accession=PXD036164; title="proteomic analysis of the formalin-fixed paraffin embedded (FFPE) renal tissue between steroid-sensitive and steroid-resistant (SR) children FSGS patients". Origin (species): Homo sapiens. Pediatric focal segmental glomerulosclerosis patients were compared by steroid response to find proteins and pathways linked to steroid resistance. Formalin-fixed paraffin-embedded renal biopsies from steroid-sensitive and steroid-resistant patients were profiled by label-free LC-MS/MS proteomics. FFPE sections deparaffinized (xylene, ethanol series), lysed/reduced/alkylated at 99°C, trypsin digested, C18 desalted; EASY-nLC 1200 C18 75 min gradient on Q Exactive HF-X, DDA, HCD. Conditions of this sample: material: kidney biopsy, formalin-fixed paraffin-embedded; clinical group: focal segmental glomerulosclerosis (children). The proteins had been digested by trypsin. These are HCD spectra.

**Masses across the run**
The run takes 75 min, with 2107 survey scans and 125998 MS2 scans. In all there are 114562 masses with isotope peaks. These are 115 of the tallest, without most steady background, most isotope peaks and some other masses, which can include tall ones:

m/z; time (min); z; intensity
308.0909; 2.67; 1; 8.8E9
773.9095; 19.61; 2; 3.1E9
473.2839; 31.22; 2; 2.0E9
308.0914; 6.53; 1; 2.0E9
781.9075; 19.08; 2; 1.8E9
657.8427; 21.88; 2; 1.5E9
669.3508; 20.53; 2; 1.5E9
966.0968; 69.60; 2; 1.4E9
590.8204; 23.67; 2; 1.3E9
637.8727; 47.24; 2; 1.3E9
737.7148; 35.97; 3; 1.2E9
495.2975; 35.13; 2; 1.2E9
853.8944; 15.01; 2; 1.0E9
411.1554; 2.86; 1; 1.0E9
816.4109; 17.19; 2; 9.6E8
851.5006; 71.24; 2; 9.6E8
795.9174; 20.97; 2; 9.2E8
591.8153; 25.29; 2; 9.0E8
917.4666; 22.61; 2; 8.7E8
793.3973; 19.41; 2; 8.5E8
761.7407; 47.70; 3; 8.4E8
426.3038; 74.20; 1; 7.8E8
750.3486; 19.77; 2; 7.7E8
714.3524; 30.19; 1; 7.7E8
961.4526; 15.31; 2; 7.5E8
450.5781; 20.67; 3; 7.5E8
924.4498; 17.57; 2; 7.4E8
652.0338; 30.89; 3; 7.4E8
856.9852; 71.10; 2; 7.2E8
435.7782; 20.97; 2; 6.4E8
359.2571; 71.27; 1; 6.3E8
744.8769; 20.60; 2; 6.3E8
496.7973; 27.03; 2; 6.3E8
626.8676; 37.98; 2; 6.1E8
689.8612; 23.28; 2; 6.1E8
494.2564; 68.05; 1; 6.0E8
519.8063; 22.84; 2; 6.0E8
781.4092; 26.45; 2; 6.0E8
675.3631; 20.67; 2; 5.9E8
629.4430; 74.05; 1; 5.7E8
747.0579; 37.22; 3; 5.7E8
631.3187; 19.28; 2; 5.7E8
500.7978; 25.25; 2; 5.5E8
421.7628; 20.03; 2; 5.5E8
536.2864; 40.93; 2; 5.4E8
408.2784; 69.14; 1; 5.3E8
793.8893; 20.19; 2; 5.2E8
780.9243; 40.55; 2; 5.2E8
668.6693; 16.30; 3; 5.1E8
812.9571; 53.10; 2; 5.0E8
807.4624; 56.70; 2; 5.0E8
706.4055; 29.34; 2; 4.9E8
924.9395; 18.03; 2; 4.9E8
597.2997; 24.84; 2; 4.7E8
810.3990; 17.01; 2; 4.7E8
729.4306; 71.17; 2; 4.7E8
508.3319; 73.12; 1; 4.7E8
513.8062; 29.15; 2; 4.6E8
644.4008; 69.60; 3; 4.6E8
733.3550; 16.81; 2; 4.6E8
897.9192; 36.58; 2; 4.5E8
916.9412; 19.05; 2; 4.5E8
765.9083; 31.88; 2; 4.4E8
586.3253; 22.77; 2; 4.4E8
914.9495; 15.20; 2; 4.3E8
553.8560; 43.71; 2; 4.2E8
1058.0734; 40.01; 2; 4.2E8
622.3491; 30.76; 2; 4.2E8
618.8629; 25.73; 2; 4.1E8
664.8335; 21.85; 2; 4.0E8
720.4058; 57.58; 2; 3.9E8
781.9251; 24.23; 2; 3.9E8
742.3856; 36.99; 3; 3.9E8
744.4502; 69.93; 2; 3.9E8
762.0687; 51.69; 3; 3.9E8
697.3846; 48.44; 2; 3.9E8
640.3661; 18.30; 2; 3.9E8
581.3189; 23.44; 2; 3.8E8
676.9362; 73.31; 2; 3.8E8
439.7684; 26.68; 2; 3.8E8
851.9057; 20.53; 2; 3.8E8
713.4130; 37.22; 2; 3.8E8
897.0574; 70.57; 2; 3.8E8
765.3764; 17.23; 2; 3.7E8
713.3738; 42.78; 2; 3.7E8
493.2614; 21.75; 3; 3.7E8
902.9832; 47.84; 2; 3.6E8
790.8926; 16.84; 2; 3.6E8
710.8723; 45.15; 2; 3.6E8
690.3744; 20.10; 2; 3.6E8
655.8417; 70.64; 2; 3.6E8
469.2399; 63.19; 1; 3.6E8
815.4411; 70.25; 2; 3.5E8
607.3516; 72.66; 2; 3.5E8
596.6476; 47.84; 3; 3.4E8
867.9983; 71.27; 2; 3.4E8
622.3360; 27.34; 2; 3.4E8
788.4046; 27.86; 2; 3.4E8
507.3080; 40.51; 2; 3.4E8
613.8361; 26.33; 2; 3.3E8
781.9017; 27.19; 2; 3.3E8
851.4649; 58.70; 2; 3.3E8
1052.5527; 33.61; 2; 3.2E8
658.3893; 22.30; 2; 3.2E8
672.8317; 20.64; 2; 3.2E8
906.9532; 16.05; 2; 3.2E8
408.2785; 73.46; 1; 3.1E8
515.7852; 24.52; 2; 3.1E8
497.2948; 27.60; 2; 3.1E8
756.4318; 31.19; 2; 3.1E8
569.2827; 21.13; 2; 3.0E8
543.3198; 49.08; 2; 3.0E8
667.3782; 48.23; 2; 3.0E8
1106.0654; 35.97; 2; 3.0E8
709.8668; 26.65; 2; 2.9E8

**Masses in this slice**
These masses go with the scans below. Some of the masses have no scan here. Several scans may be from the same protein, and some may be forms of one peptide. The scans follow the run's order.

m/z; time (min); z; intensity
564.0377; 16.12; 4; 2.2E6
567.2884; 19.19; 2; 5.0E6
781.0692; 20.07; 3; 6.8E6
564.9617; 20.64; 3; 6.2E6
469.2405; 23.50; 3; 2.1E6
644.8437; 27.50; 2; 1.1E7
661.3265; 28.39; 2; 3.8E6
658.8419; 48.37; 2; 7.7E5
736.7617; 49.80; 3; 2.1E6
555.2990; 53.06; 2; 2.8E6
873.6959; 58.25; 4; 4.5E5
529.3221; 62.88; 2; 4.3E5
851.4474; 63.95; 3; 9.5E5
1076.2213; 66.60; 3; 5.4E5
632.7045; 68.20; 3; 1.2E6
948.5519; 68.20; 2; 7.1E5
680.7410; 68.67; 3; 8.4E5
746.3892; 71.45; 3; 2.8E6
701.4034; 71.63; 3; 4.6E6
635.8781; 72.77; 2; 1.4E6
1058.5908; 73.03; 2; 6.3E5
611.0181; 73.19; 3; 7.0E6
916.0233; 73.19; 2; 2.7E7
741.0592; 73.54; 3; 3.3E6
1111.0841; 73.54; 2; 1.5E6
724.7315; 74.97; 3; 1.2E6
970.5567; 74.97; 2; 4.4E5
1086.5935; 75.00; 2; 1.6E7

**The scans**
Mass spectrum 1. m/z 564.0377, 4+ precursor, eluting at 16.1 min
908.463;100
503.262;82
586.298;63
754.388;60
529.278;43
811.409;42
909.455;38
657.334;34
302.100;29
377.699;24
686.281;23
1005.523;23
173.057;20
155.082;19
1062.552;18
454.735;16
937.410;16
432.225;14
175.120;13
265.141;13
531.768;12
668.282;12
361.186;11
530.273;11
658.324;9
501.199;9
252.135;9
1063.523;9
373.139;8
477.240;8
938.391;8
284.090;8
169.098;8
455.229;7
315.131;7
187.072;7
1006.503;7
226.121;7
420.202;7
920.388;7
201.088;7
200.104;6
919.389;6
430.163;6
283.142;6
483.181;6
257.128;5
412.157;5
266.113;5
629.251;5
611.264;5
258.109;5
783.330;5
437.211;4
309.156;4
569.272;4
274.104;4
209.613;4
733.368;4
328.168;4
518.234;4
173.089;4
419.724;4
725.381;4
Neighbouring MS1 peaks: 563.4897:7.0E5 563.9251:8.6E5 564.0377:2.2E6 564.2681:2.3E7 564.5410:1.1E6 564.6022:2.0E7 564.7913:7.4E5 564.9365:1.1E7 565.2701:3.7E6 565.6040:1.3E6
Labelled peaks: -
Sequences that fit: no reliable match

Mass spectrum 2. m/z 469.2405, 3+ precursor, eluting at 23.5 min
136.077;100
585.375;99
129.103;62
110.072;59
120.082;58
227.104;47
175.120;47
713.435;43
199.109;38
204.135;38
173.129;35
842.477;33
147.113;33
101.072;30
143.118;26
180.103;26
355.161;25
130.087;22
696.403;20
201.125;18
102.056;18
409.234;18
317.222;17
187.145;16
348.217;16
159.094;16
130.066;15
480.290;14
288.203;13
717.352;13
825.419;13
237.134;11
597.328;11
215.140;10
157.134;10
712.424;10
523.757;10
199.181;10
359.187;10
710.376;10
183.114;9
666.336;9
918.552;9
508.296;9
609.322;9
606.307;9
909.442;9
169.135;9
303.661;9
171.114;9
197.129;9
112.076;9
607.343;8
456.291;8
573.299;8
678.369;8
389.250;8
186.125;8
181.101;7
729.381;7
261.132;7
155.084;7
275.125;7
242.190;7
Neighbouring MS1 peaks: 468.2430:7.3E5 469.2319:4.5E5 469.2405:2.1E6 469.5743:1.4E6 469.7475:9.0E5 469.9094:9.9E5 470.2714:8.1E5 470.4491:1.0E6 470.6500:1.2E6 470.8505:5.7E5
Labelled peaks: {"y1+ +K": 147.11, "y2+ +G": 204.14, "y3+ +L": 317.22, "y4+ +Y": 480.29, "y5+ +E": 609.32, "y7+ +NW": 909.44, "y8++ +H": 523.76, "y9++ +V": 573.30, "b2+ +LM[Oxidation]": 261.13, "y1-H2O+": 129.10, "y1-NH3+": 130.09, "y2-H2O+": 186.13, "b2-CH4SO+": 197.13, "Imm-E": 102.06, "Imm-H": 110.07, "Imm-Y": 136.08, "Imm-W": 159.09}
Sequences that fit:
1) LM[Oxidation]VHNWEYLGK	secure, 99%

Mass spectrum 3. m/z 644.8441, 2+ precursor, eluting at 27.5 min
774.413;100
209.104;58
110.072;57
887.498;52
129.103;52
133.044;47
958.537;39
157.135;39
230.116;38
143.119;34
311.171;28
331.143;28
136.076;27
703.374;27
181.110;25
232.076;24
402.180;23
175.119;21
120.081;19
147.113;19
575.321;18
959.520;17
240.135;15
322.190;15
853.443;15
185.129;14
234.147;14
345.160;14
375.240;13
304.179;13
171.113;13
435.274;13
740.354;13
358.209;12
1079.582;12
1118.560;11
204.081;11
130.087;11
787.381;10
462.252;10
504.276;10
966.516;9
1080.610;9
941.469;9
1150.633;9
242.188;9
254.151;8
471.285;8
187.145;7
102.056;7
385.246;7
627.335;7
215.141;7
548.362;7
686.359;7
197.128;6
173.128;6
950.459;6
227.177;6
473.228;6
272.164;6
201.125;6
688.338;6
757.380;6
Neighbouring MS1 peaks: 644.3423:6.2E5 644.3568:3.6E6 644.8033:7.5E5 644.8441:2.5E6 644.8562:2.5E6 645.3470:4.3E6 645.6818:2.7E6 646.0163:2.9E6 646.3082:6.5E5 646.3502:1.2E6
Labelled peaks: {"y1+ +R": 175.12, "y3+ +SL": 375.24, "y4+ +E": 504.28, "y5+ +A": 575.32, "y6+ +Q": 703.37, "y7+ +A": 774.41, "y8+ +I": 887.50, "y9+ +A": 958.54, "y10+ +C[Carbamidomethyl]": 1118.56, "b2+ +GL": 171.11, "b3+ +C[Carbamidomethyl]": 331.14, "b4+ +A": 402.18, "y3-NH3+": 358.21, "y6-NH3+": 686.36, "y7-NH3+": 757.38, "a2+": 143.12, "LC[Carbamidomethyl]A internal": 345.16, "Imm-E": 102.06, "Imm-C(cam)": 133.04}
Sequences that fit:
1) GLC[Carbamidomethyl]AIAQAESLR	secure, 99%
Probable second peptide in the scan: HALIIYDDLSK (2+), giving y1+ 147.11, b2+ 209.10, y2+ 234.15, b3+ 322.19, b4+ 435.27, b8+ 941.47, y8+ 966.52, y10+ 1150.63

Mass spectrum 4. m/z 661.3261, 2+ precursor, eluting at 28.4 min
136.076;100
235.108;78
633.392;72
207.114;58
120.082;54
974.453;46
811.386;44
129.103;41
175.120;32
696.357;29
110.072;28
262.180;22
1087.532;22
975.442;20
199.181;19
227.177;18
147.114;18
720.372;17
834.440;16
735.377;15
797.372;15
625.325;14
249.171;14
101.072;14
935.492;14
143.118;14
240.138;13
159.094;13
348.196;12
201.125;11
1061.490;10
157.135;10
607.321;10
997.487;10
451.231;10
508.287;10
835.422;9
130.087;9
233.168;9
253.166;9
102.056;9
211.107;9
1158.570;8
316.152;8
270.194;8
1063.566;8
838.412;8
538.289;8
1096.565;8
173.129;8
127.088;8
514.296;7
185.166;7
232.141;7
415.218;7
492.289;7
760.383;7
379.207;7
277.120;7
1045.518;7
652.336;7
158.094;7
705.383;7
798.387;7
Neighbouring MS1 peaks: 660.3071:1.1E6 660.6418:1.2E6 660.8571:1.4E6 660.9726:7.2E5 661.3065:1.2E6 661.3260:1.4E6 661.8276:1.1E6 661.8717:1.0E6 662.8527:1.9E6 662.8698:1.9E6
Labelled peaks: {"y1+ +K": 147.11, "y4+ +FE[Methyl]T": 538.29, "y5+ +S": 625.33, "y6+ +A": 696.36, "y7+ +D": 811.39, "y8+ +Y": 974.45, "y9+ +L": 1087.53, "y10+ +A": 1158.57, "b2+ +YA": 235.11, "b3+ +L": 348.20, "y1-H2O+": 129.10, "y1-NH3+": 130.09, "a2+": 207.11, "Imm-F": 120.08, "Imm-Y": 136.08}
Sequences that fit:
1) YALYDASFE[Methyl]TK	uncertain, 55%
2) something unlisted	uncertain, 45%

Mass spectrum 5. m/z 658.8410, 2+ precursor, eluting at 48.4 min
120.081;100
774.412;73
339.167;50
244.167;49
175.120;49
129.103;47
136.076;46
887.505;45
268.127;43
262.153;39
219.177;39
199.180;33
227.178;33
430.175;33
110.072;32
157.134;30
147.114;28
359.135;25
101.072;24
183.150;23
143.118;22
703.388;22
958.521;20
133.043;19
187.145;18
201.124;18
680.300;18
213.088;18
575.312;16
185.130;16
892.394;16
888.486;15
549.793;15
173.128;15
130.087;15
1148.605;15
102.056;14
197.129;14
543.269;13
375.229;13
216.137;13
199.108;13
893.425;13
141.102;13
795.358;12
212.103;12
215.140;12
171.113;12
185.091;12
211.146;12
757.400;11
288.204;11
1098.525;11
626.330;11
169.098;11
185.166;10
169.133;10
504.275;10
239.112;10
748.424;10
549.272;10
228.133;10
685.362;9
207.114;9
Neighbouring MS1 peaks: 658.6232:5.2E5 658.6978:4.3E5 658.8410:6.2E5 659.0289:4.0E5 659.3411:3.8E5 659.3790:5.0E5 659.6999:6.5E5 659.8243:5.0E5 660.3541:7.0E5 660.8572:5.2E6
Compared with scan 3, the neutral mass is about 27.99 Da heavier. Shared peaks include that scan's y1+, y4+, y5+, y7+, y8+ and y9+. Moved by the same mass: scan 3's b2+ to 199.11, b3+ to 359.14, b4+ to 430.18.
Labelled peaks: {"y1+ +R": 175.12, "y2+ +L": 288.20, "y3+ +S": 375.23, "y4+ +E": 504.28, "y5+ +A": 575.31, "y7+ +AQ": 774.41, "y8+ +I": 887.51, "y9+ +A": 958.52, "b2+ +[Formyl]-GL": 199.11, "b3+ +C[Carbamidomethyl]": 359.14, "b4+ +A": 430.18, "b5+ +I": 543.27, "y6-H2O+": 685.36, "a2+": 171.11, "Imm-Q": 101.07, "Imm-E": 102.06, "Imm-C(cam)": 133.04}
Sequences that fit:
1) [Formyl]-GLC[Carbamidomethyl]AIAQAESLR	probable, 85%
2) something unlisted	outside chance, 15%

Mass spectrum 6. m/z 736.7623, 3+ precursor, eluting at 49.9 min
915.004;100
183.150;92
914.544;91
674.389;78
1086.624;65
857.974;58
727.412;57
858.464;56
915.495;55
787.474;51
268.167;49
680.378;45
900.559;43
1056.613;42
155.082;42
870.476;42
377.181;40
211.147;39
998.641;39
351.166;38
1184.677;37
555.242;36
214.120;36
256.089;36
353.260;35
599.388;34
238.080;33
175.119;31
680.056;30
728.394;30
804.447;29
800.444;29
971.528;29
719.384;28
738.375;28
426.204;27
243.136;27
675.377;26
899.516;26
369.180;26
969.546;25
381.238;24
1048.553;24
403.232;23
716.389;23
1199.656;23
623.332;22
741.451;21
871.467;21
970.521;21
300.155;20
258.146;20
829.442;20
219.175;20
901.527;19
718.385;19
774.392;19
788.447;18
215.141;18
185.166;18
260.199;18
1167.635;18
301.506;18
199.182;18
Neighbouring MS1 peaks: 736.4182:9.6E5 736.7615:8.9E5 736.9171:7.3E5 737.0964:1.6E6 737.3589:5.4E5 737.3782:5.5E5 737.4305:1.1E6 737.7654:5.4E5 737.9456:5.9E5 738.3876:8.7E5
Labelled peaks: {"y5+": 599.39, "y9+": 1056.61, "y10+ +Q": 1184.68, "y14++": 800.44, "y15++ +D": 857.97, "y18+++ +PIL": 680.06, "b3+ +IGP": 268.17, "y2-H2O+": 258.15}
Sequences that fit:
1) IGPILDNSTLQSEVK[Methyl]PILEK	outside chance, 25%
2) IGPILDNSTLQSE[Methyl]VKPILEK	outside chance, 10%
3) something unlisted	favoured, 65%
These differ only in where the modification sits.

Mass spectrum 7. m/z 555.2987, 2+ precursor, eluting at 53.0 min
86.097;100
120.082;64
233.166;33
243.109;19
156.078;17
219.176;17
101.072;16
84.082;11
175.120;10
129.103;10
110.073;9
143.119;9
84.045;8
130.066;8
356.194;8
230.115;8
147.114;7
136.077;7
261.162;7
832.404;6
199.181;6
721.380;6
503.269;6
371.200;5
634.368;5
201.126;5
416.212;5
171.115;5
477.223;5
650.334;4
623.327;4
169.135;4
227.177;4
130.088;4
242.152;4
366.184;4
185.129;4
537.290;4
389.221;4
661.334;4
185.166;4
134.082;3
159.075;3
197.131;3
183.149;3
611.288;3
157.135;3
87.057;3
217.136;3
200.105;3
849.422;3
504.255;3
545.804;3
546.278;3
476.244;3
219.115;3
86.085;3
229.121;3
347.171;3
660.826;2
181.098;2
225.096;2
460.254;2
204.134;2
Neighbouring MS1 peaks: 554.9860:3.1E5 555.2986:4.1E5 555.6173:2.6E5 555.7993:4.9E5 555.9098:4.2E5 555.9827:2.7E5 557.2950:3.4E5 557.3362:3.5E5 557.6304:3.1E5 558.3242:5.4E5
Labelled peaks: {"y1+ +H": 156.08, "y2+ +S": 243.11, "y3+ +I": 356.19, "y4+ +F": 503.27, "y5+ +F": 650.33, "y6+ +A": 721.38, "y7+ +Q": 849.42, "b2+ +FL": 261.16, "b3+ +Q": 389.22, "b4+ +A": 460.25, "y2-H2O+": 225.10, "y7-NH3+": 832.40, "y7-H2O++": 416.21, "a2+": 233.17, "precursor-H2O++": 546.28, "QA internal": 200.11, "IS internal": 201.13, "AF internal": 219.12, "LQ internal": 242.15, "QAF internal": 347.17, "AFF internal": 366.18, "Imm-Q-NH3": 84.05, "Imm-L/I": 86.10, "Imm-Q": 101.07, "Imm-H": 110.07, "Imm-F": 120.08}
Sequences that fit:
1) FLQAFFISH	secure, 99%

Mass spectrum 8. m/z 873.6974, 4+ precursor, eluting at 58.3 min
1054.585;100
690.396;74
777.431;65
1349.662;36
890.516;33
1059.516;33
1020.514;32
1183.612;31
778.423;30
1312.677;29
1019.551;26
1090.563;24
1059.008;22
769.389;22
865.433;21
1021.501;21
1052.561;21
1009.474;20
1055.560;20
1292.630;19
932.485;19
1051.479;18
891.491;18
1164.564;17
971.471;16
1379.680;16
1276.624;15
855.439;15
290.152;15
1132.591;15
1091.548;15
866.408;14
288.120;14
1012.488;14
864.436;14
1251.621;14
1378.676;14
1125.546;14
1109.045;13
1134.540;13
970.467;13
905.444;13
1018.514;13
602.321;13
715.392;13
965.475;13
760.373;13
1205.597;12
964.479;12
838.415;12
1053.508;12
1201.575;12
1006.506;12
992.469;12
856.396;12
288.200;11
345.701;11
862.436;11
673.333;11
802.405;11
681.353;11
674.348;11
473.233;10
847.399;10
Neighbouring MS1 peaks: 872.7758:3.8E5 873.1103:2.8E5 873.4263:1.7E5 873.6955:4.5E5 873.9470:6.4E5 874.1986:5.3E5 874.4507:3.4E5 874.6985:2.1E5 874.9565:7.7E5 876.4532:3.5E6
Labelled peaks: {"y6+": 690.40, "y6++": 345.70, "y7+ +S": 777.43, "y8+ +L": 890.52, "y9+ +E": 1019.55, "y11+ +DA": 1205.60, "y15++": 802.41, "y19++": 1020.51, "y21++ +NN": 1134.54, "b8+": 769.39, "b10+ +WG": 1012.49, "b11+ +L": 1125.55, "b19++": 1009.47, "b19+++": 673.33, "b20++ +V": 1059.01, "b23++ +VAD": 1201.58, "b25-H2O++": 1292.63, "b26-NH3++": 1349.66, "b20++ isotope": 1059.52}
Sequences that fit:
1) AHTTSTGLWGLVNNAGH[Carbamidomethyl]NEVVADAELSPVATFR	outside chance, 30%
2) something unlisted	favoured, 70%

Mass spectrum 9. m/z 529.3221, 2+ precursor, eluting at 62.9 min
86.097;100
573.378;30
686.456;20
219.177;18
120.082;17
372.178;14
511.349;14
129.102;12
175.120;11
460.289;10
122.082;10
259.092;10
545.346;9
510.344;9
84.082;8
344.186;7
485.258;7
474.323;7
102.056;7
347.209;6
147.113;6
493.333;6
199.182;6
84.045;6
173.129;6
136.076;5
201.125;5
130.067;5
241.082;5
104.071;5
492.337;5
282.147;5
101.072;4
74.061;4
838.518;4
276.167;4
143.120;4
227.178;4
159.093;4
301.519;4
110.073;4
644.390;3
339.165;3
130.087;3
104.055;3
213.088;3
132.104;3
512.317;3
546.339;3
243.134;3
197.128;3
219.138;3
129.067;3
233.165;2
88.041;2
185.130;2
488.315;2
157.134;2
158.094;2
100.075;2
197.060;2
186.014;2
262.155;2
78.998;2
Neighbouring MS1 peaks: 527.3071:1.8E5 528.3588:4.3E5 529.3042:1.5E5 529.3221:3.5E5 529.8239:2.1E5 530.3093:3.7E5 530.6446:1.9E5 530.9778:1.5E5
Labelled peaks: {"y1+ +R": 175.12, "y2+ +T": 276.17, "y3+ +A": 347.21, "y4+ +L": 460.29, "y5+ +I": 573.38, "y6+ +I": 686.46, "b2+ +[Formyl]-TE": 259.09, "b3+ +I": 372.18, "b4+ +I": 485.26, "y1-NH3+": 158.09, "b2-H2O+": 241.08, "a1+": 102.06, "a3+": 344.19, "LA-CO internal": 157.13, "LA internal": 185.13, "II-CO internal": 199.18, "II internal": 227.18, "EI internal": 243.13, "Imm-T": 74.06, "Imm-E-H2O": 84.05, "Imm-L/I": 86.10}
Sequences that fit:
1) [Formyl]-TEIIILATR	probable, 85%
2) something unlisted	outside chance, 15%

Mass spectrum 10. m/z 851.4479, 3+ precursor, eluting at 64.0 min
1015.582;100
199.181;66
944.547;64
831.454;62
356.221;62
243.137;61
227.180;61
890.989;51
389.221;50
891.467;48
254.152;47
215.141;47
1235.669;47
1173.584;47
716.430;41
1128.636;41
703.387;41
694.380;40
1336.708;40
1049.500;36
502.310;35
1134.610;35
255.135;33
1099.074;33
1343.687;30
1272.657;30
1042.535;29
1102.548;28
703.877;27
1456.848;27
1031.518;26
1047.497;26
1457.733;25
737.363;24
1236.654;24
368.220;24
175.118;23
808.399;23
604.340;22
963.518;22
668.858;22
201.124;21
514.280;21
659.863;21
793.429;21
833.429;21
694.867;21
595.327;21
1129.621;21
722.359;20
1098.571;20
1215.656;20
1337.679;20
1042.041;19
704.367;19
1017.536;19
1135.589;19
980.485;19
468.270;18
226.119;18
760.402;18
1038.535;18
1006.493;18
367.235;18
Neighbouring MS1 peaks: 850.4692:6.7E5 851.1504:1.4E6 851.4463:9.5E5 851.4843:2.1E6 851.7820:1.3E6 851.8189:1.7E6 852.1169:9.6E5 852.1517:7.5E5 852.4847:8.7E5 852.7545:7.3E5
Labelled peaks: {"y1+ +R": 175.12, "y8+": 1031.52, "y9+ +A": 1102.55, "y10+ +A": 1173.58, "y11+ +V": 1272.66, "y12+ +A": 1343.69, "y16++": 890.99, "y20++": 1099.07, "b2+ +LL": 227.18, "b3+ +E": 356.22, "y6-H2O+": 704.37, "b9-NH3+": 980.49, "a2+": 199.18}
Sequences that fit:
1) LLEVSDDPQVLAVAAH[Carbamidomethyl]DVGEYVR	outside chance, 30%
2) something unlisted	favoured, 70%

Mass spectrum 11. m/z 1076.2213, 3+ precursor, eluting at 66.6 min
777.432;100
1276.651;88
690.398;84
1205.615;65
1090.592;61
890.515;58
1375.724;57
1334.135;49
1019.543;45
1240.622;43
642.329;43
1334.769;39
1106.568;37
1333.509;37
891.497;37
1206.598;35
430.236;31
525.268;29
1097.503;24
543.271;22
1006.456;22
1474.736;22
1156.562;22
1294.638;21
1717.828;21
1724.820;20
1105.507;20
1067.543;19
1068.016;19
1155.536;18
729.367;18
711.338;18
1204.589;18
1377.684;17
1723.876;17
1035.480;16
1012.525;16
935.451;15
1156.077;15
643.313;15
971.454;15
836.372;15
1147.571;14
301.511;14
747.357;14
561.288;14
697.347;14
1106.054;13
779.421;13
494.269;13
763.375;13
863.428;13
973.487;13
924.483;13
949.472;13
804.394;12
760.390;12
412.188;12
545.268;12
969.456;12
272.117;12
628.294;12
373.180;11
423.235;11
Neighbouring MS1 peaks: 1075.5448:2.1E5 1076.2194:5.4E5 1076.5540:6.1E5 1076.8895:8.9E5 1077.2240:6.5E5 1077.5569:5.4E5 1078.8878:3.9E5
Labelled peaks: {"y3+ +TFR": 423.24, "y4+ +A": 494.27, "y6+ +PV": 690.40, "y7+ +S": 777.43, "y8+ +L": 890.52, "y9+ +E": 1019.54, "y10+ +A": 1090.59, "y11+ +D": 1205.62, "y12+ +A": 1276.65, "y13+ +V": 1375.72, "y21++": 1106.05, "y24++ +GLV": 1240.62, "b6+": 561.29, "b7+ +W": 747.36, "b8+ +G": 804.39, "y7-NH3+": 760.39, "b6-H2O+": 543.27, "b7-H2O+": 729.37}
Sequences that fit:
1) TTSTGLWGLVNNAGHNEVVADAELSPVATFR	probable, 90%

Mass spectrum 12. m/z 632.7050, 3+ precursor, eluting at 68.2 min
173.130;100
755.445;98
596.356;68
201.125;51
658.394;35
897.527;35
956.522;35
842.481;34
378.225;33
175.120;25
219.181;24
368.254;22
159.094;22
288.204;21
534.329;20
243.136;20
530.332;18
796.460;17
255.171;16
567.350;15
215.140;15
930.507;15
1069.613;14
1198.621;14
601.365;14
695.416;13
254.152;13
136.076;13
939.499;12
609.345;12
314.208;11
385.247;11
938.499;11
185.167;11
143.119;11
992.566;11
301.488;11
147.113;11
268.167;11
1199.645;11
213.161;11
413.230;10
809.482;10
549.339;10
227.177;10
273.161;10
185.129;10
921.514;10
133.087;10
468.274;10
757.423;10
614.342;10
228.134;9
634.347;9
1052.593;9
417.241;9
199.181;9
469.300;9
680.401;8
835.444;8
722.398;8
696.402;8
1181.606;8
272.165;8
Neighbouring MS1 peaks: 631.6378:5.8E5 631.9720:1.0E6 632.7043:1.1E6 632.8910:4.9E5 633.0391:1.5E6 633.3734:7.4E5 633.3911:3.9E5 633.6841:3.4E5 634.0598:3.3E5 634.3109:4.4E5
Labelled peaks: {"y1+ +R": 175.12, "y2+ +L": 288.20, "y3+ +E": 417.24, "y4+ +I": 530.33, "y5+ +A": 601.37, "y6+ +G": 658.39, "y7+ +P": 755.45, "y7++": 378.23, "y8+ +S": 842.48, "y9+ +N": 956.52, "y10+ +L": 1069.61, "b2+ +TV": 201.13, "b3+ +L": 314.21, "b4+ +A": 385.25, "y8-NH3++": 413.23, "y9-H2O+": 938.50, "y9-NH3+": 939.50, "y10-NH3+": 1052.59, "y11-NH3+": 1181.61, "b5-H2O+": 468.27, "b6-H2O+": 567.35, "b8-H2O+": 809.48, "a2+": 173.13, "LA internal": 185.13, "VL-CO internal": 185.17, "VL internal": 213.16, "LE-CO internal": 215.14, "LN internal": 228.13, "LE internal": 243.14}
Sequences that fit:
1) TVLATVLELNSPGAIELR	secure, 99%

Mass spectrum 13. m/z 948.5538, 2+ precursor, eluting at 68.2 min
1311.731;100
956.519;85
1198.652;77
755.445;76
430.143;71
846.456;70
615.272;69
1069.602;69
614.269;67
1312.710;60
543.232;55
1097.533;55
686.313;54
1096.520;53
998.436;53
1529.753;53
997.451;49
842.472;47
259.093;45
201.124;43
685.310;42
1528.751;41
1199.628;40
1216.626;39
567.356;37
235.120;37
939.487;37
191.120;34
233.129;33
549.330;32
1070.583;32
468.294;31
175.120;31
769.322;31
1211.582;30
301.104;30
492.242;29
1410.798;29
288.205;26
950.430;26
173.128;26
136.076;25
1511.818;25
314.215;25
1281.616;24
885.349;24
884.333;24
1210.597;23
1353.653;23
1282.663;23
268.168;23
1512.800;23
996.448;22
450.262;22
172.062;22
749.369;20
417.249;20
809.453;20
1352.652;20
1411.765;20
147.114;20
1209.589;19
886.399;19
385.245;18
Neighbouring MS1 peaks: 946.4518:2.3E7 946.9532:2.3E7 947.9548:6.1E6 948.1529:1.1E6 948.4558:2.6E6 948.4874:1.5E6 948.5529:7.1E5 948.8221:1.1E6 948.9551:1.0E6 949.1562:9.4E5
The same neutral mass as scan 12, in a different charge state and at about the same time. Recurring here: scan 12's b4+, y1+, y2+, y3+, y7+, y8+, y9+ and y10+.
Labelled peaks: {"y1+ +R": 175.12, "y2+ +L": 288.21, "y3+ +E": 417.25, "y7+": 755.45, "y8+ +S": 842.47, "y9+ +N": 956.52, "y10+ +L": 1069.60, "y11+ +E": 1198.65, "y12+ +L": 1311.73, "y13+ +V": 1410.80, "b2+ +TV": 201.12, "b4+ +LA": 385.25, "y9-NH3+": 939.49, "b6-H2O+": 567.36, "a2+": 173.13}
Sequences that fit:
1) TVLATVLELNSPGAIELR	secure, 99%

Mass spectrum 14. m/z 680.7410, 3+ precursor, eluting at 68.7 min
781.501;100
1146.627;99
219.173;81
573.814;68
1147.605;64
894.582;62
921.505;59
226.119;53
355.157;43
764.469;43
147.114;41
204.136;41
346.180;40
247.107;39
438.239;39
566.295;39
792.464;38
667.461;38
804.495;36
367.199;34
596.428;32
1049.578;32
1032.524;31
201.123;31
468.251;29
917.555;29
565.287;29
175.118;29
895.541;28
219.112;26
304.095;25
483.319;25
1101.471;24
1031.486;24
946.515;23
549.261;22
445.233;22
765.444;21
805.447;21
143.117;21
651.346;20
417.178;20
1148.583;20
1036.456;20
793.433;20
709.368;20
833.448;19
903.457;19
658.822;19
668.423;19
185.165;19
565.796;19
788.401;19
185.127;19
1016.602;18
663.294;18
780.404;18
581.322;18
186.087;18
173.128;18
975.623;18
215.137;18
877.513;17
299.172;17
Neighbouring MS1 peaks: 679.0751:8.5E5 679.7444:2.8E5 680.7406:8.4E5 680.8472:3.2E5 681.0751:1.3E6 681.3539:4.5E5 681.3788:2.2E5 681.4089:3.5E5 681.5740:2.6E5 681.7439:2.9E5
Labelled peaks: {"y1+ +K": 147.11, "y2+ +G": 204.14, "y3+ +Y": 367.20, "y4+ +A": 438.24, "y5+ +Q": 566.30, "y7+ +LL": 792.46, "y8+ +E": 921.51, "y9+ +Q": 1049.58, "y10+ +P": 1146.63, "y10++": 573.81, "b5+": 596.43, "b6+ +A": 667.46, "b7+ +N": 781.50, "b8+ +L": 894.58, "y5-NH3+": 549.26, "y9-NH3+": 1032.52, "b7-NH3+": 764.47, "AN internal": 186.09, "PQ internal": 226.12, "LAN internal": 299.17, "LPQE internal": 468.25}
Sequences that fit:
1) KQLLLANLPQELLQAYGK	secure, 99%

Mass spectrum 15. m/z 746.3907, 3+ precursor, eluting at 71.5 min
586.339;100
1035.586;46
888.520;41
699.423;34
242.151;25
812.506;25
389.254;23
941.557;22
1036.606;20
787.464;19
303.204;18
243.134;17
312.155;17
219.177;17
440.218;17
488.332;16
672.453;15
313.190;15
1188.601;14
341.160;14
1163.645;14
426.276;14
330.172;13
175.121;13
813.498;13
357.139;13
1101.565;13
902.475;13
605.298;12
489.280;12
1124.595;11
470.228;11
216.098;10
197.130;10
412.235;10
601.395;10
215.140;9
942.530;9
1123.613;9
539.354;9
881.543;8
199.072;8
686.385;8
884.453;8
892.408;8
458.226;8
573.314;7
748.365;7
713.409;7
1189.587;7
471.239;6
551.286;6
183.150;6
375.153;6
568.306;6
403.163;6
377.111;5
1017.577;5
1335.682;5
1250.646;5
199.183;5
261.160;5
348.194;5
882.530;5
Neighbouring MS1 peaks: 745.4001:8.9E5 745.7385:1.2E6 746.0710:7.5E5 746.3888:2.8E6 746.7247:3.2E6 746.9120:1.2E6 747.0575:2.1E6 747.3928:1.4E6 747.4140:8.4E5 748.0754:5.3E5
Labelled peaks: {"y3+ +GVK": 303.20, "y4+ +W": 489.28, "y5+ +P": 586.34, "y6+ +L": 699.42, "y7+ +L": 812.51, "y8+ +E": 941.56, "y9+ +C[Carbamidomethyl]": 1101.57, "y9++": 551.29, "y10+ +S": 1188.60, "y11+ +F": 1335.68, "b3+ +AAV": 242.15, "b4+ +A": 313.19, "b5+ +L": 426.28, "b6+ +L": 539.35, "b7+ +M[Oxidation]": 686.39, "b9+ +DT": 902.48, "b9-H2O+": 884.45, "PWG internal": 341.16, "SC[Carbamidomethyl]E internal": 377.11, "C[Carbamidomethyl]EL internal": 403.16}
Sequences that fit:
1) AAVALLM[Oxidation]DTFSC[Carbamidomethyl]ELLPWGVK	secure, 99%

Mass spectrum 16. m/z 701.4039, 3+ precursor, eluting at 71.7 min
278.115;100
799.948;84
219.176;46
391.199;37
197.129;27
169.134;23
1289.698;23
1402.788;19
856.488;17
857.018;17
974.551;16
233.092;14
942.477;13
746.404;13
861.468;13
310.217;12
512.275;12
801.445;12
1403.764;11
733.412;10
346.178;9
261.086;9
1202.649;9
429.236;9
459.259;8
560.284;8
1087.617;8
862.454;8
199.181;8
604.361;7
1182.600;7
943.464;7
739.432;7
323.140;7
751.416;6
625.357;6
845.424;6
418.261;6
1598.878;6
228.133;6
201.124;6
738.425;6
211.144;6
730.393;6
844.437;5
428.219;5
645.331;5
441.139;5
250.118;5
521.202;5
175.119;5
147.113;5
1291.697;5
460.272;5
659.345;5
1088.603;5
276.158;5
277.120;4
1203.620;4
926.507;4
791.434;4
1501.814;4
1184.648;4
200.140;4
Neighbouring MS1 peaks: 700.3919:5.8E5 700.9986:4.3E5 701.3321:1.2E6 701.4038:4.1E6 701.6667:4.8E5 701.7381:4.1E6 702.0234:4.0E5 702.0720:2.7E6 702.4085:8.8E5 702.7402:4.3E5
Labelled peaks: {"y1+ +K": 147.11, "y2+ +E": 276.16, "y3+ +K[Methyl]": 418.26, "y5+ +SV": 604.36, "y6+ +E": 733.41, "y7+ +Q": 861.47, "y8+ +L": 974.55, "y9+ +I": 1087.62, "y10+ +D": 1202.65, "y11+ +S": 1289.70, "y12+ +L": 1402.79, "y13++ +V": 751.42, "y14+ +P": 1598.88, "y14++": 799.95, "y15++ +I": 856.49, "b2+ +YN": 278.12, "b3+ +I": 391.20, "y3-NH3++": 201.12, "y7-NH3+": 844.44, "y10-H2O+": 1184.65, "y14-NH3++": 791.43, "b2-NH3+": 261.09, "a2+": 250.12, "PV-CO internal": 169.13, "PV internal": 197.13, "NI-CO internal": 200.14, "IP internal": 211.14, "NI internal": 228.13, "LSDI internal": 429.24, "PVLSDI internal": 625.36}
Sequences that fit:
1) YNIIPVLSDILQESVK[Methyl]EK	probable, 85%
2) something unlisted	outside chance, 15%

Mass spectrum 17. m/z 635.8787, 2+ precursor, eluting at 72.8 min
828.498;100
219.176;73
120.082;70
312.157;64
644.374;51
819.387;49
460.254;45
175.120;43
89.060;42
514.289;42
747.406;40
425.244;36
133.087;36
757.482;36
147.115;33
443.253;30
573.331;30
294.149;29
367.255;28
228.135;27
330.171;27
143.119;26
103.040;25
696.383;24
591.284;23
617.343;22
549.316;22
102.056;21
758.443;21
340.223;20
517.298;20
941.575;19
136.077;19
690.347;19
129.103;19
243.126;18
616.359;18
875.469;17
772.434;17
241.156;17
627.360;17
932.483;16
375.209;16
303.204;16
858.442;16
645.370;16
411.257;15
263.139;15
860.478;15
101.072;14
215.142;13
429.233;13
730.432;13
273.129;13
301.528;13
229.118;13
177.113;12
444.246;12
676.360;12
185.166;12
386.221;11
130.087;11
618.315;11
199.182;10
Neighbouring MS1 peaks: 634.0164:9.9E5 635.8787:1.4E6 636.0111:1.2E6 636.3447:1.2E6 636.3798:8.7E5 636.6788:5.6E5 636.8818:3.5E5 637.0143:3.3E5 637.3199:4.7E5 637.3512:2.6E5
Labelled peaks: {"y1+ +R": 175.12, "y4+ +GVE": 460.25, "y5+ +L": 573.33, "y6+ +A": 644.37, "y8+ +AL": 828.50, "y9+ +I": 941.58, "b2+ +[Formyl]-LS": 229.12, "b3+ +T": 330.17, "b4+ +I": 443.25, "b5+ +A": 514.29, "b6+ +L": 627.36, "b3-H2O+": 312.16, "b4-H2O+": 425.24, "Imm-E": 102.06}
Sequences that fit:
1) [Formyl]-LSTIALALGVER	probable, 90%

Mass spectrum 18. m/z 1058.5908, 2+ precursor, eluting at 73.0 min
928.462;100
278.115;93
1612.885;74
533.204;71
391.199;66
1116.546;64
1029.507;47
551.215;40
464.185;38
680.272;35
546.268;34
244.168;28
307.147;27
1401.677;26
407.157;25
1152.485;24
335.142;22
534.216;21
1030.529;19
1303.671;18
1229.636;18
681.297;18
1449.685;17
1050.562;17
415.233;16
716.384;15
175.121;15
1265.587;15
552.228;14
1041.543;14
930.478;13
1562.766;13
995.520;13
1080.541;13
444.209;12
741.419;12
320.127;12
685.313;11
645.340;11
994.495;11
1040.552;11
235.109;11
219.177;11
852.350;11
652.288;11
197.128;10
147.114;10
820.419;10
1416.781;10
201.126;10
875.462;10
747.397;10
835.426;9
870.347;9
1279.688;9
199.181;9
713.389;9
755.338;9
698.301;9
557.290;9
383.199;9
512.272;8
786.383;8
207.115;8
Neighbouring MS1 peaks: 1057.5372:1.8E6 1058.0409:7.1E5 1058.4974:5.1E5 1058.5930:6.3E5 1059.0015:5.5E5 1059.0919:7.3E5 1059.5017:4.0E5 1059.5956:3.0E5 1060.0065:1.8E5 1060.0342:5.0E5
Labelled peaks: {"y1+ +K": 147.11, "y6+": 747.40, "y7+ +Q": 875.46, "y11+": 1303.67, "y12+ +L": 1416.78, "y14+ +PV": 1612.89, "b2+ +YN": 278.12, "b3+ +I": 391.20, "QESV internal": 444.21, "PVLSD internal": 512.27}
Sequences that fit:
1) YNIIPVLSDILQESVK[Formyl]EK	outside chance, 20%
2) YNIIPVLSDILQESVKEK[Formyl]	outside chance, 20%
3) something unlisted	uncertain, 60%
These differ only in where the modification sits.

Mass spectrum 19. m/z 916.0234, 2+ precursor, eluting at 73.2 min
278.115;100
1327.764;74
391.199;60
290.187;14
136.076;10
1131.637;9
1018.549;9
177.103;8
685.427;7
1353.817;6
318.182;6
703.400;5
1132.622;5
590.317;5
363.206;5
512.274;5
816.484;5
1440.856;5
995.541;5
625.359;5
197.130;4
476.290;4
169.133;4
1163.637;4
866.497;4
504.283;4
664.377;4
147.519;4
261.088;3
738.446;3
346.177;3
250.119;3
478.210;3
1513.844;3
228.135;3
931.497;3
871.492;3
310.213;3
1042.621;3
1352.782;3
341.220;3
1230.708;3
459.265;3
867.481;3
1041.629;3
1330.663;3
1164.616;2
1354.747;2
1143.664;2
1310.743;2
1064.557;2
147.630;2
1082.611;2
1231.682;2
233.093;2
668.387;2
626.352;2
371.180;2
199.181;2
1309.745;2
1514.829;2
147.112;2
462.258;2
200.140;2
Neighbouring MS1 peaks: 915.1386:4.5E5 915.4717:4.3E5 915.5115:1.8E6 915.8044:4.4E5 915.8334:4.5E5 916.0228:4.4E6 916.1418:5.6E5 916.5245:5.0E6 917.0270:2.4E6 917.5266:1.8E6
Relative to scan 16, the neutral mass is about 271.16 Da lighter. The peaks in common include that scan's b2+, b3+ and y1+. Moved by the same mass: that scan's y6+ to 462.26 (y4+ here), y7+ to 590.32 (y5+ here), y8+ to 703.40 (y6+ here), y10+ to 931.50 (y8+ here), y11+ to 1018.55 (y9+ here).
Labelled peaks: {"y1+ +K": 147.11, "y4+ +ESV": 462.26, "y5+ +Q": 590.32, "y6+ +L": 703.40, "y7+ +I": 816.48, "y8+ +D": 931.50, "y9+ +S": 1018.55, "y10+ +L": 1131.64, "y11+ +V": 1230.71, "y12+ +P": 1327.76, "y12++": 664.38, "y13+ +I": 1440.86, "b2+ +YN": 278.12, "b3+ +I": 391.20, "b4+ +I": 504.28, "y12-H2O+": 1309.75, "y12-NH3+": 1310.74, "b2-NH3+": 261.09, "a2+": 250.12, "a3+": 363.21, "a4+": 476.29, "PV-CO internal": 169.13, "PV internal": 197.13, "NI-CO internal": 200.14, "NI internal": 228.14, "IPV internal": 310.21, "NII internal": 341.22, "PVLSD internal": 512.27, "PVLSDI internal": 625.36, "Imm-Y": 136.08}
Sequences that fit:
1) YNIIPVLSDILQESVK	secure, 99%

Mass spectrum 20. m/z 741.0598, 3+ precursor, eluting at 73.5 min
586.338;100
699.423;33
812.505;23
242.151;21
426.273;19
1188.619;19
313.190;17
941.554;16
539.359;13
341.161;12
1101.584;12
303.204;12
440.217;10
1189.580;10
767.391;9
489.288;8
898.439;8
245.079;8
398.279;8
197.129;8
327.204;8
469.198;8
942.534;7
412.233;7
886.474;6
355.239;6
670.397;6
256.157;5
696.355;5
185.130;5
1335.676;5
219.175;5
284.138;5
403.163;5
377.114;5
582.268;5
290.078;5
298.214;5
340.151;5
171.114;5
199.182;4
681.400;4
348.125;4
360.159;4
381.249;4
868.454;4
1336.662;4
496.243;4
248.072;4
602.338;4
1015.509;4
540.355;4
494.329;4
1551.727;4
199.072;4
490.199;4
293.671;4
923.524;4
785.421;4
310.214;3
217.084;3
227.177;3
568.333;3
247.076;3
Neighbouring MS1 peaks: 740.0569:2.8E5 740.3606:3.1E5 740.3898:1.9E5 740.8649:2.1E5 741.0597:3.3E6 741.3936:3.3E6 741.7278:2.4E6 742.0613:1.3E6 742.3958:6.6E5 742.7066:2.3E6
Compared with scan 15, this peptide measures about 15.99 Da lighter. The peaks in common include scan 15's y4+, y5+, y6+, y7+, y8+, y9+, y10+ and y11+. Shifted by that mass: that scan's b7+ to 670.40, b9+ to 886.47.
Labelled peaks: {"y3+ +GVK": 303.20, "y4+ +W": 489.29, "y5+ +P": 586.34, "y5++": 293.67, "y6+ +L": 699.42, "y7+ +L": 812.51, "y8+ +E": 941.55, "y9+ +C[Carbamidomethyl]": 1101.58, "y10+ +S": 1188.62, "y11+ +F": 1335.68, "y15++": 898.44, "b3+ +AAV": 242.15, "b4+ +A": 313.19, "b5+ +L": 426.27, "b6+ +L": 539.36, "b7+ +M": 670.40, "b8+ +D": 785.42, "b9+ +T": 886.47, "y8-H2O+": 923.52, "b9-H2O+": 868.45, "a5+": 398.28, "AV internal": 171.11, "AL internal": 185.13, "DT-H2O internal": 199.07, "LL-CO internal": 199.18, "DT internal": 217.08, "LL internal": 227.18, "MD internal": 247.08, "SC[Carbamidomethyl] internal": 248.07, "ALL internal": 298.21, "PWG internal": 341.16, "MDT internal": 348.13, "LMD internal": 360.16, "SC[Carbamidomethyl]E internal": 377.11, "C[Carbamidomethyl]EL internal": 403.16, "SC[Carbamidomethyl]EL internal": 490.20}
Sequences that fit:
1) AAVALLMDTFSC[Carbamidomethyl]ELLPWGVK	secure, 99%

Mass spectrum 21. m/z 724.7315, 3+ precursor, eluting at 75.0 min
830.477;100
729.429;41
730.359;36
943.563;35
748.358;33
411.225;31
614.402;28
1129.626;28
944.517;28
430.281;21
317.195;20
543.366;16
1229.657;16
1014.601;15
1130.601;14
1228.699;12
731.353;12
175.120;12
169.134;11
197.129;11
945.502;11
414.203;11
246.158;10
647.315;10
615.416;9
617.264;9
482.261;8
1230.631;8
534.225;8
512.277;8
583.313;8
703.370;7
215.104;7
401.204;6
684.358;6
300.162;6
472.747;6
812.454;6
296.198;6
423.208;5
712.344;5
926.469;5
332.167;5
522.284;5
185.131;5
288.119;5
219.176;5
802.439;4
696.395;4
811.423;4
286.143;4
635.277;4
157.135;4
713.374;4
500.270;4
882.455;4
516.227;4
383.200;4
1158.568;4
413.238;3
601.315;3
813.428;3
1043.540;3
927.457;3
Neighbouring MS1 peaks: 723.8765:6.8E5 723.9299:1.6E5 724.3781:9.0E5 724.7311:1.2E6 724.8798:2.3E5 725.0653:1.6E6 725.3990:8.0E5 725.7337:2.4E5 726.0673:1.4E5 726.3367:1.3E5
Labelled peaks: {"y1+ +R": 175.12, "y2+ +A": 246.16, "y3+ +A": 317.20, "y4+ +L": 430.28, "y5+ +L": 543.37, "y6+ +A": 614.40, "y7+ +D": 729.43, "y8+ +T": 830.48, "y9+ +I": 943.56, "y10+ +A": 1014.60, "y11+ +D": 1129.63, "y12+ +V": 1228.70, "b2+ +LA": 185.13, "b3+ +M[Oxidation]": 332.17, "b5+ +SD": 534.23, "b6+ +L": 647.32, "b7+ +T": 748.36, "b10+ +PVV": 1043.54, "b11+ +D": 1158.57, "b6-CH4SO+": 583.31, "b7-CH4SO+": 684.36, "b9-H2O+": 926.47, "a2+": 157.14, "PV-CO internal": 169.13, "PV internal": 197.13, "VD internal": 215.10, "VDA internal": 286.14, "TDA internal": 288.12, "PVV internal": 296.20, "DAIT internal": 401.20, "PVVD internal": 411.23, "PVVDA internal": 482.26}
Sequences that fit:
1) LAM[Oxidation]SDLTPVVDAITDALLAAR	secure, 99%

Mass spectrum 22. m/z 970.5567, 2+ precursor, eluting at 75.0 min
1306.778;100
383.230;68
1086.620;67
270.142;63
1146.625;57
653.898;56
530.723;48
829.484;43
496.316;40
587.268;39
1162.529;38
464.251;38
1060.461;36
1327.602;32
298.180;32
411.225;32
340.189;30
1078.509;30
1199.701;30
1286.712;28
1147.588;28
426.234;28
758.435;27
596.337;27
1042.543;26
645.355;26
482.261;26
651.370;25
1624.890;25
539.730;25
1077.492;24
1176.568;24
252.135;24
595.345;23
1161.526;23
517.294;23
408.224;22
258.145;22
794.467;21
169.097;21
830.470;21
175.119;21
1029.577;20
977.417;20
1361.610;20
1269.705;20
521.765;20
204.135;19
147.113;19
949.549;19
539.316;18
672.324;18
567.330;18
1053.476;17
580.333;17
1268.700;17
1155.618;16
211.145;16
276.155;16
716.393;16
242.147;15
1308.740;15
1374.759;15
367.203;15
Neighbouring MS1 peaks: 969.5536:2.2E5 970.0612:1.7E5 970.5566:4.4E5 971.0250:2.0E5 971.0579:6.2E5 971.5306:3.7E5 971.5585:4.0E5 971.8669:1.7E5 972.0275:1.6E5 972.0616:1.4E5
Labelled peaks: {"y1+ +K": 147.11, "y2+ +G": 204.14, "y3+ +Y": 367.20, "y10+": 1146.63, "b2+ +[Formyl]-QL": 270.14, "b3+ +L": 383.23, "b4+ +L": 496.32, "b7+ +ANL": 794.47, "b2-H2O+": 252.14, "a2+": 242.15}
Sequences that fit:
1) [Formyl]-QLLLANLPQELLQAYGK	uncertain, 40%
2) something unlisted	uncertain, 60%

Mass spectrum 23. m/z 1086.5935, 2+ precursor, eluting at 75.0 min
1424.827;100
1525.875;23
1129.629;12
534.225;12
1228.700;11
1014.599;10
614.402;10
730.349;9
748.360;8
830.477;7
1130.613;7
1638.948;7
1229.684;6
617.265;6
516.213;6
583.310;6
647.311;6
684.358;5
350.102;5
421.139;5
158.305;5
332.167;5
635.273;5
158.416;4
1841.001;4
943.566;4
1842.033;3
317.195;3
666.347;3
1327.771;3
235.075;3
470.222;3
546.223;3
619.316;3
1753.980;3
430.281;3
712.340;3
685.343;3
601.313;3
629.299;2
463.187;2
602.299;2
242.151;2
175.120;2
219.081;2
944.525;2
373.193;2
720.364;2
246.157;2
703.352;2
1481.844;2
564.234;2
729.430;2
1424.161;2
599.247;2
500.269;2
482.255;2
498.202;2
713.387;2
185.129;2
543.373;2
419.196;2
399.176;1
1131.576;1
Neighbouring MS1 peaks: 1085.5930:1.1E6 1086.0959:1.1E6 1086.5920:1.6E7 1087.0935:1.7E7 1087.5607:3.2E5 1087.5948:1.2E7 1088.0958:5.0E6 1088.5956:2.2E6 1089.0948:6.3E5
The same neutral mass as scan 21, at another charge and at about the same time. The peaks in common include that scan's y4+, y6+, y7+, y8+, y9+, y10+, y11+ and y12+.
Labelled peaks: {"y1+ +R": 175.12, "y2+ +A": 246.16, "y3+ +A": 317.20, "y4+ +L": 430.28, "y6+ +AL": 614.40, "y7+ +D": 729.43, "y8+ +T": 830.48, "y9+ +I": 943.57, "y10+ +A": 1014.60, "y11+ +D": 1129.63, "y12+ +V": 1228.70, "y13+ +V": 1327.77, "y14+ +P": 1424.83, "y15+ +T": 1525.88, "y16+ +L": 1638.95, "y17+ +D": 1753.98, "y18+ +S": 1841.00, "b2+ +LA": 185.13, "b3+ +M[Oxidation]": 332.17, "b4+ +S": 419.20, "b5+ +D": 534.23, "b6+ +L": 647.31, "b7+ +T": 748.36, "b5-H2O+": 516.21, "b6-CH4SO+": 583.31, "b6-H2O+": 629.30, "b7-CH4SO+": 684.36, "b7-H2O+": 730.35, "a6+": 619.32, "a7+": 720.36, "AM[Oxidation] internal": 219.08, "M[Oxidation]S internal": 235.08, "M[Oxidation]SD internal": 350.10, "AM[Oxidation]SD internal": 421.14, "M[Oxidation]SDL internal": 463.19}
Sequences that fit:
1) LAM[Oxidation]SDLTPVVDAITDALLAAR	secure, 99%

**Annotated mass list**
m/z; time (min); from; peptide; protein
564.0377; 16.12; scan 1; unlabelled; -
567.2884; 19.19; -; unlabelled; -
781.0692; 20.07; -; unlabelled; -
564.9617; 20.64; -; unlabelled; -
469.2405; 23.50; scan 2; LM[Oxidation]VHNWEYLGK; ATP6V1H
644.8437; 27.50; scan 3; GLC[Carbamidomethyl]AIAQAESLR; RPS3
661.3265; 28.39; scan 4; YALYDASFE[Methyl]TK (uncertain); DSTN, if the peptide is right
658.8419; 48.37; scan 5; [Formyl]-GLC[Carbamidomethyl]AIAQAESLR; RPS3
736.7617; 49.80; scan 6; IGPILDNSTLQSEVK[Methyl]PILEK (only a guess); PPP2R1A, if the peptide is right
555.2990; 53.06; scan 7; FLQAFFISH; HSD11B2
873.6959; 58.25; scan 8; AHTTSTGLWGLVNNAGH[Carbamidomethyl]NEVVADAELSPVATFR (only a guess); HSD11B2, if the peptide is right
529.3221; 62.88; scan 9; [Formyl]-TEIIILATR; RPS3
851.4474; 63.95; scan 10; LLEVSDDPQVLAVAAH[Carbamidomethyl]DVGEYVR (only a guess); ATP6V1H, if the peptide is right
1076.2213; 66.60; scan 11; TTSTGLWGLVNNAGHNEVVADAELSPVATFR; HSD11B2
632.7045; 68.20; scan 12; TVLATVLELNSPGAIELR; HSD11B2
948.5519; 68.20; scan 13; TVLATVLELNSPGAIELR; HSD11B2
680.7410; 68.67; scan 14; KQLLLANLPQELLQAYGK; HSD11B2
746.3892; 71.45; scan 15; AAVALLM[Oxidation]DTFSC[Carbamidomethyl]ELLPWGVK; HSD11B2
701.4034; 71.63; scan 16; YNIIPVLSDILQESVK[Methyl]EK; ATP6V1H
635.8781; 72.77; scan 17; [Formyl]-LSTIALALGVER; PPP2R1A (or a close relative)
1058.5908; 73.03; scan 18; YNIIPVLSDILQESVK[Formyl]EK (only a guess); ATP6V1H, if the peptide is right
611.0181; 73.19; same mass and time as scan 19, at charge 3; YNIIPVLSDILQESVK; ATP6V1H
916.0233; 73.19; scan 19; YNIIPVLSDILQESVK; ATP6V1H
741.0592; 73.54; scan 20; AAVALLMDTFSC[Carbamidomethyl]ELLPWGVK; HSD11B2
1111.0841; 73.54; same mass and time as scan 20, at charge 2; AAVALLMDTFSC[Carbamidomethyl]ELLPWGVK; HSD11B2
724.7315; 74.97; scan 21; LAM[Oxidation]SDLTPVVDAITDALLAAR; HSD11B2
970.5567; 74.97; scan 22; [Formyl]-QLLLANLPQELLQAYGK (only a guess); HSD11B2, if the peptide is right
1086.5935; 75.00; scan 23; LAM[Oxidation]SDLTPVVDAITDALLAAR; HSD11B2

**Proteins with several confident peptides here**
- Scans 2, 16 and 19: 3 peptides of V-type proton ATPase subunit H (ATP6V1H, Q9UI12). These scans cover residues 263-280 and 459-469 of its 483 residues. Scans 10 and 18 may belong here too.
- Scans 3, 5 and 9: 2 peptides of Small ribosomal subunit protein uS3 (RPS3, P23396). These scans cover residues 46-54 and 95-106 of its 243 residues.
- Scans 7, 11, 12, 13, 14, 15, 20, 21 and 23: 6 peptides of 11-beta-hydroxysteroid dehydrogenase type 2 (HSD11B2, P80365). These scans cover residues 108-125, 156-186, 237-256, 280-297, 313-333 and 362-370 of its 405 residues. Scans 8 and 22 may belong here too.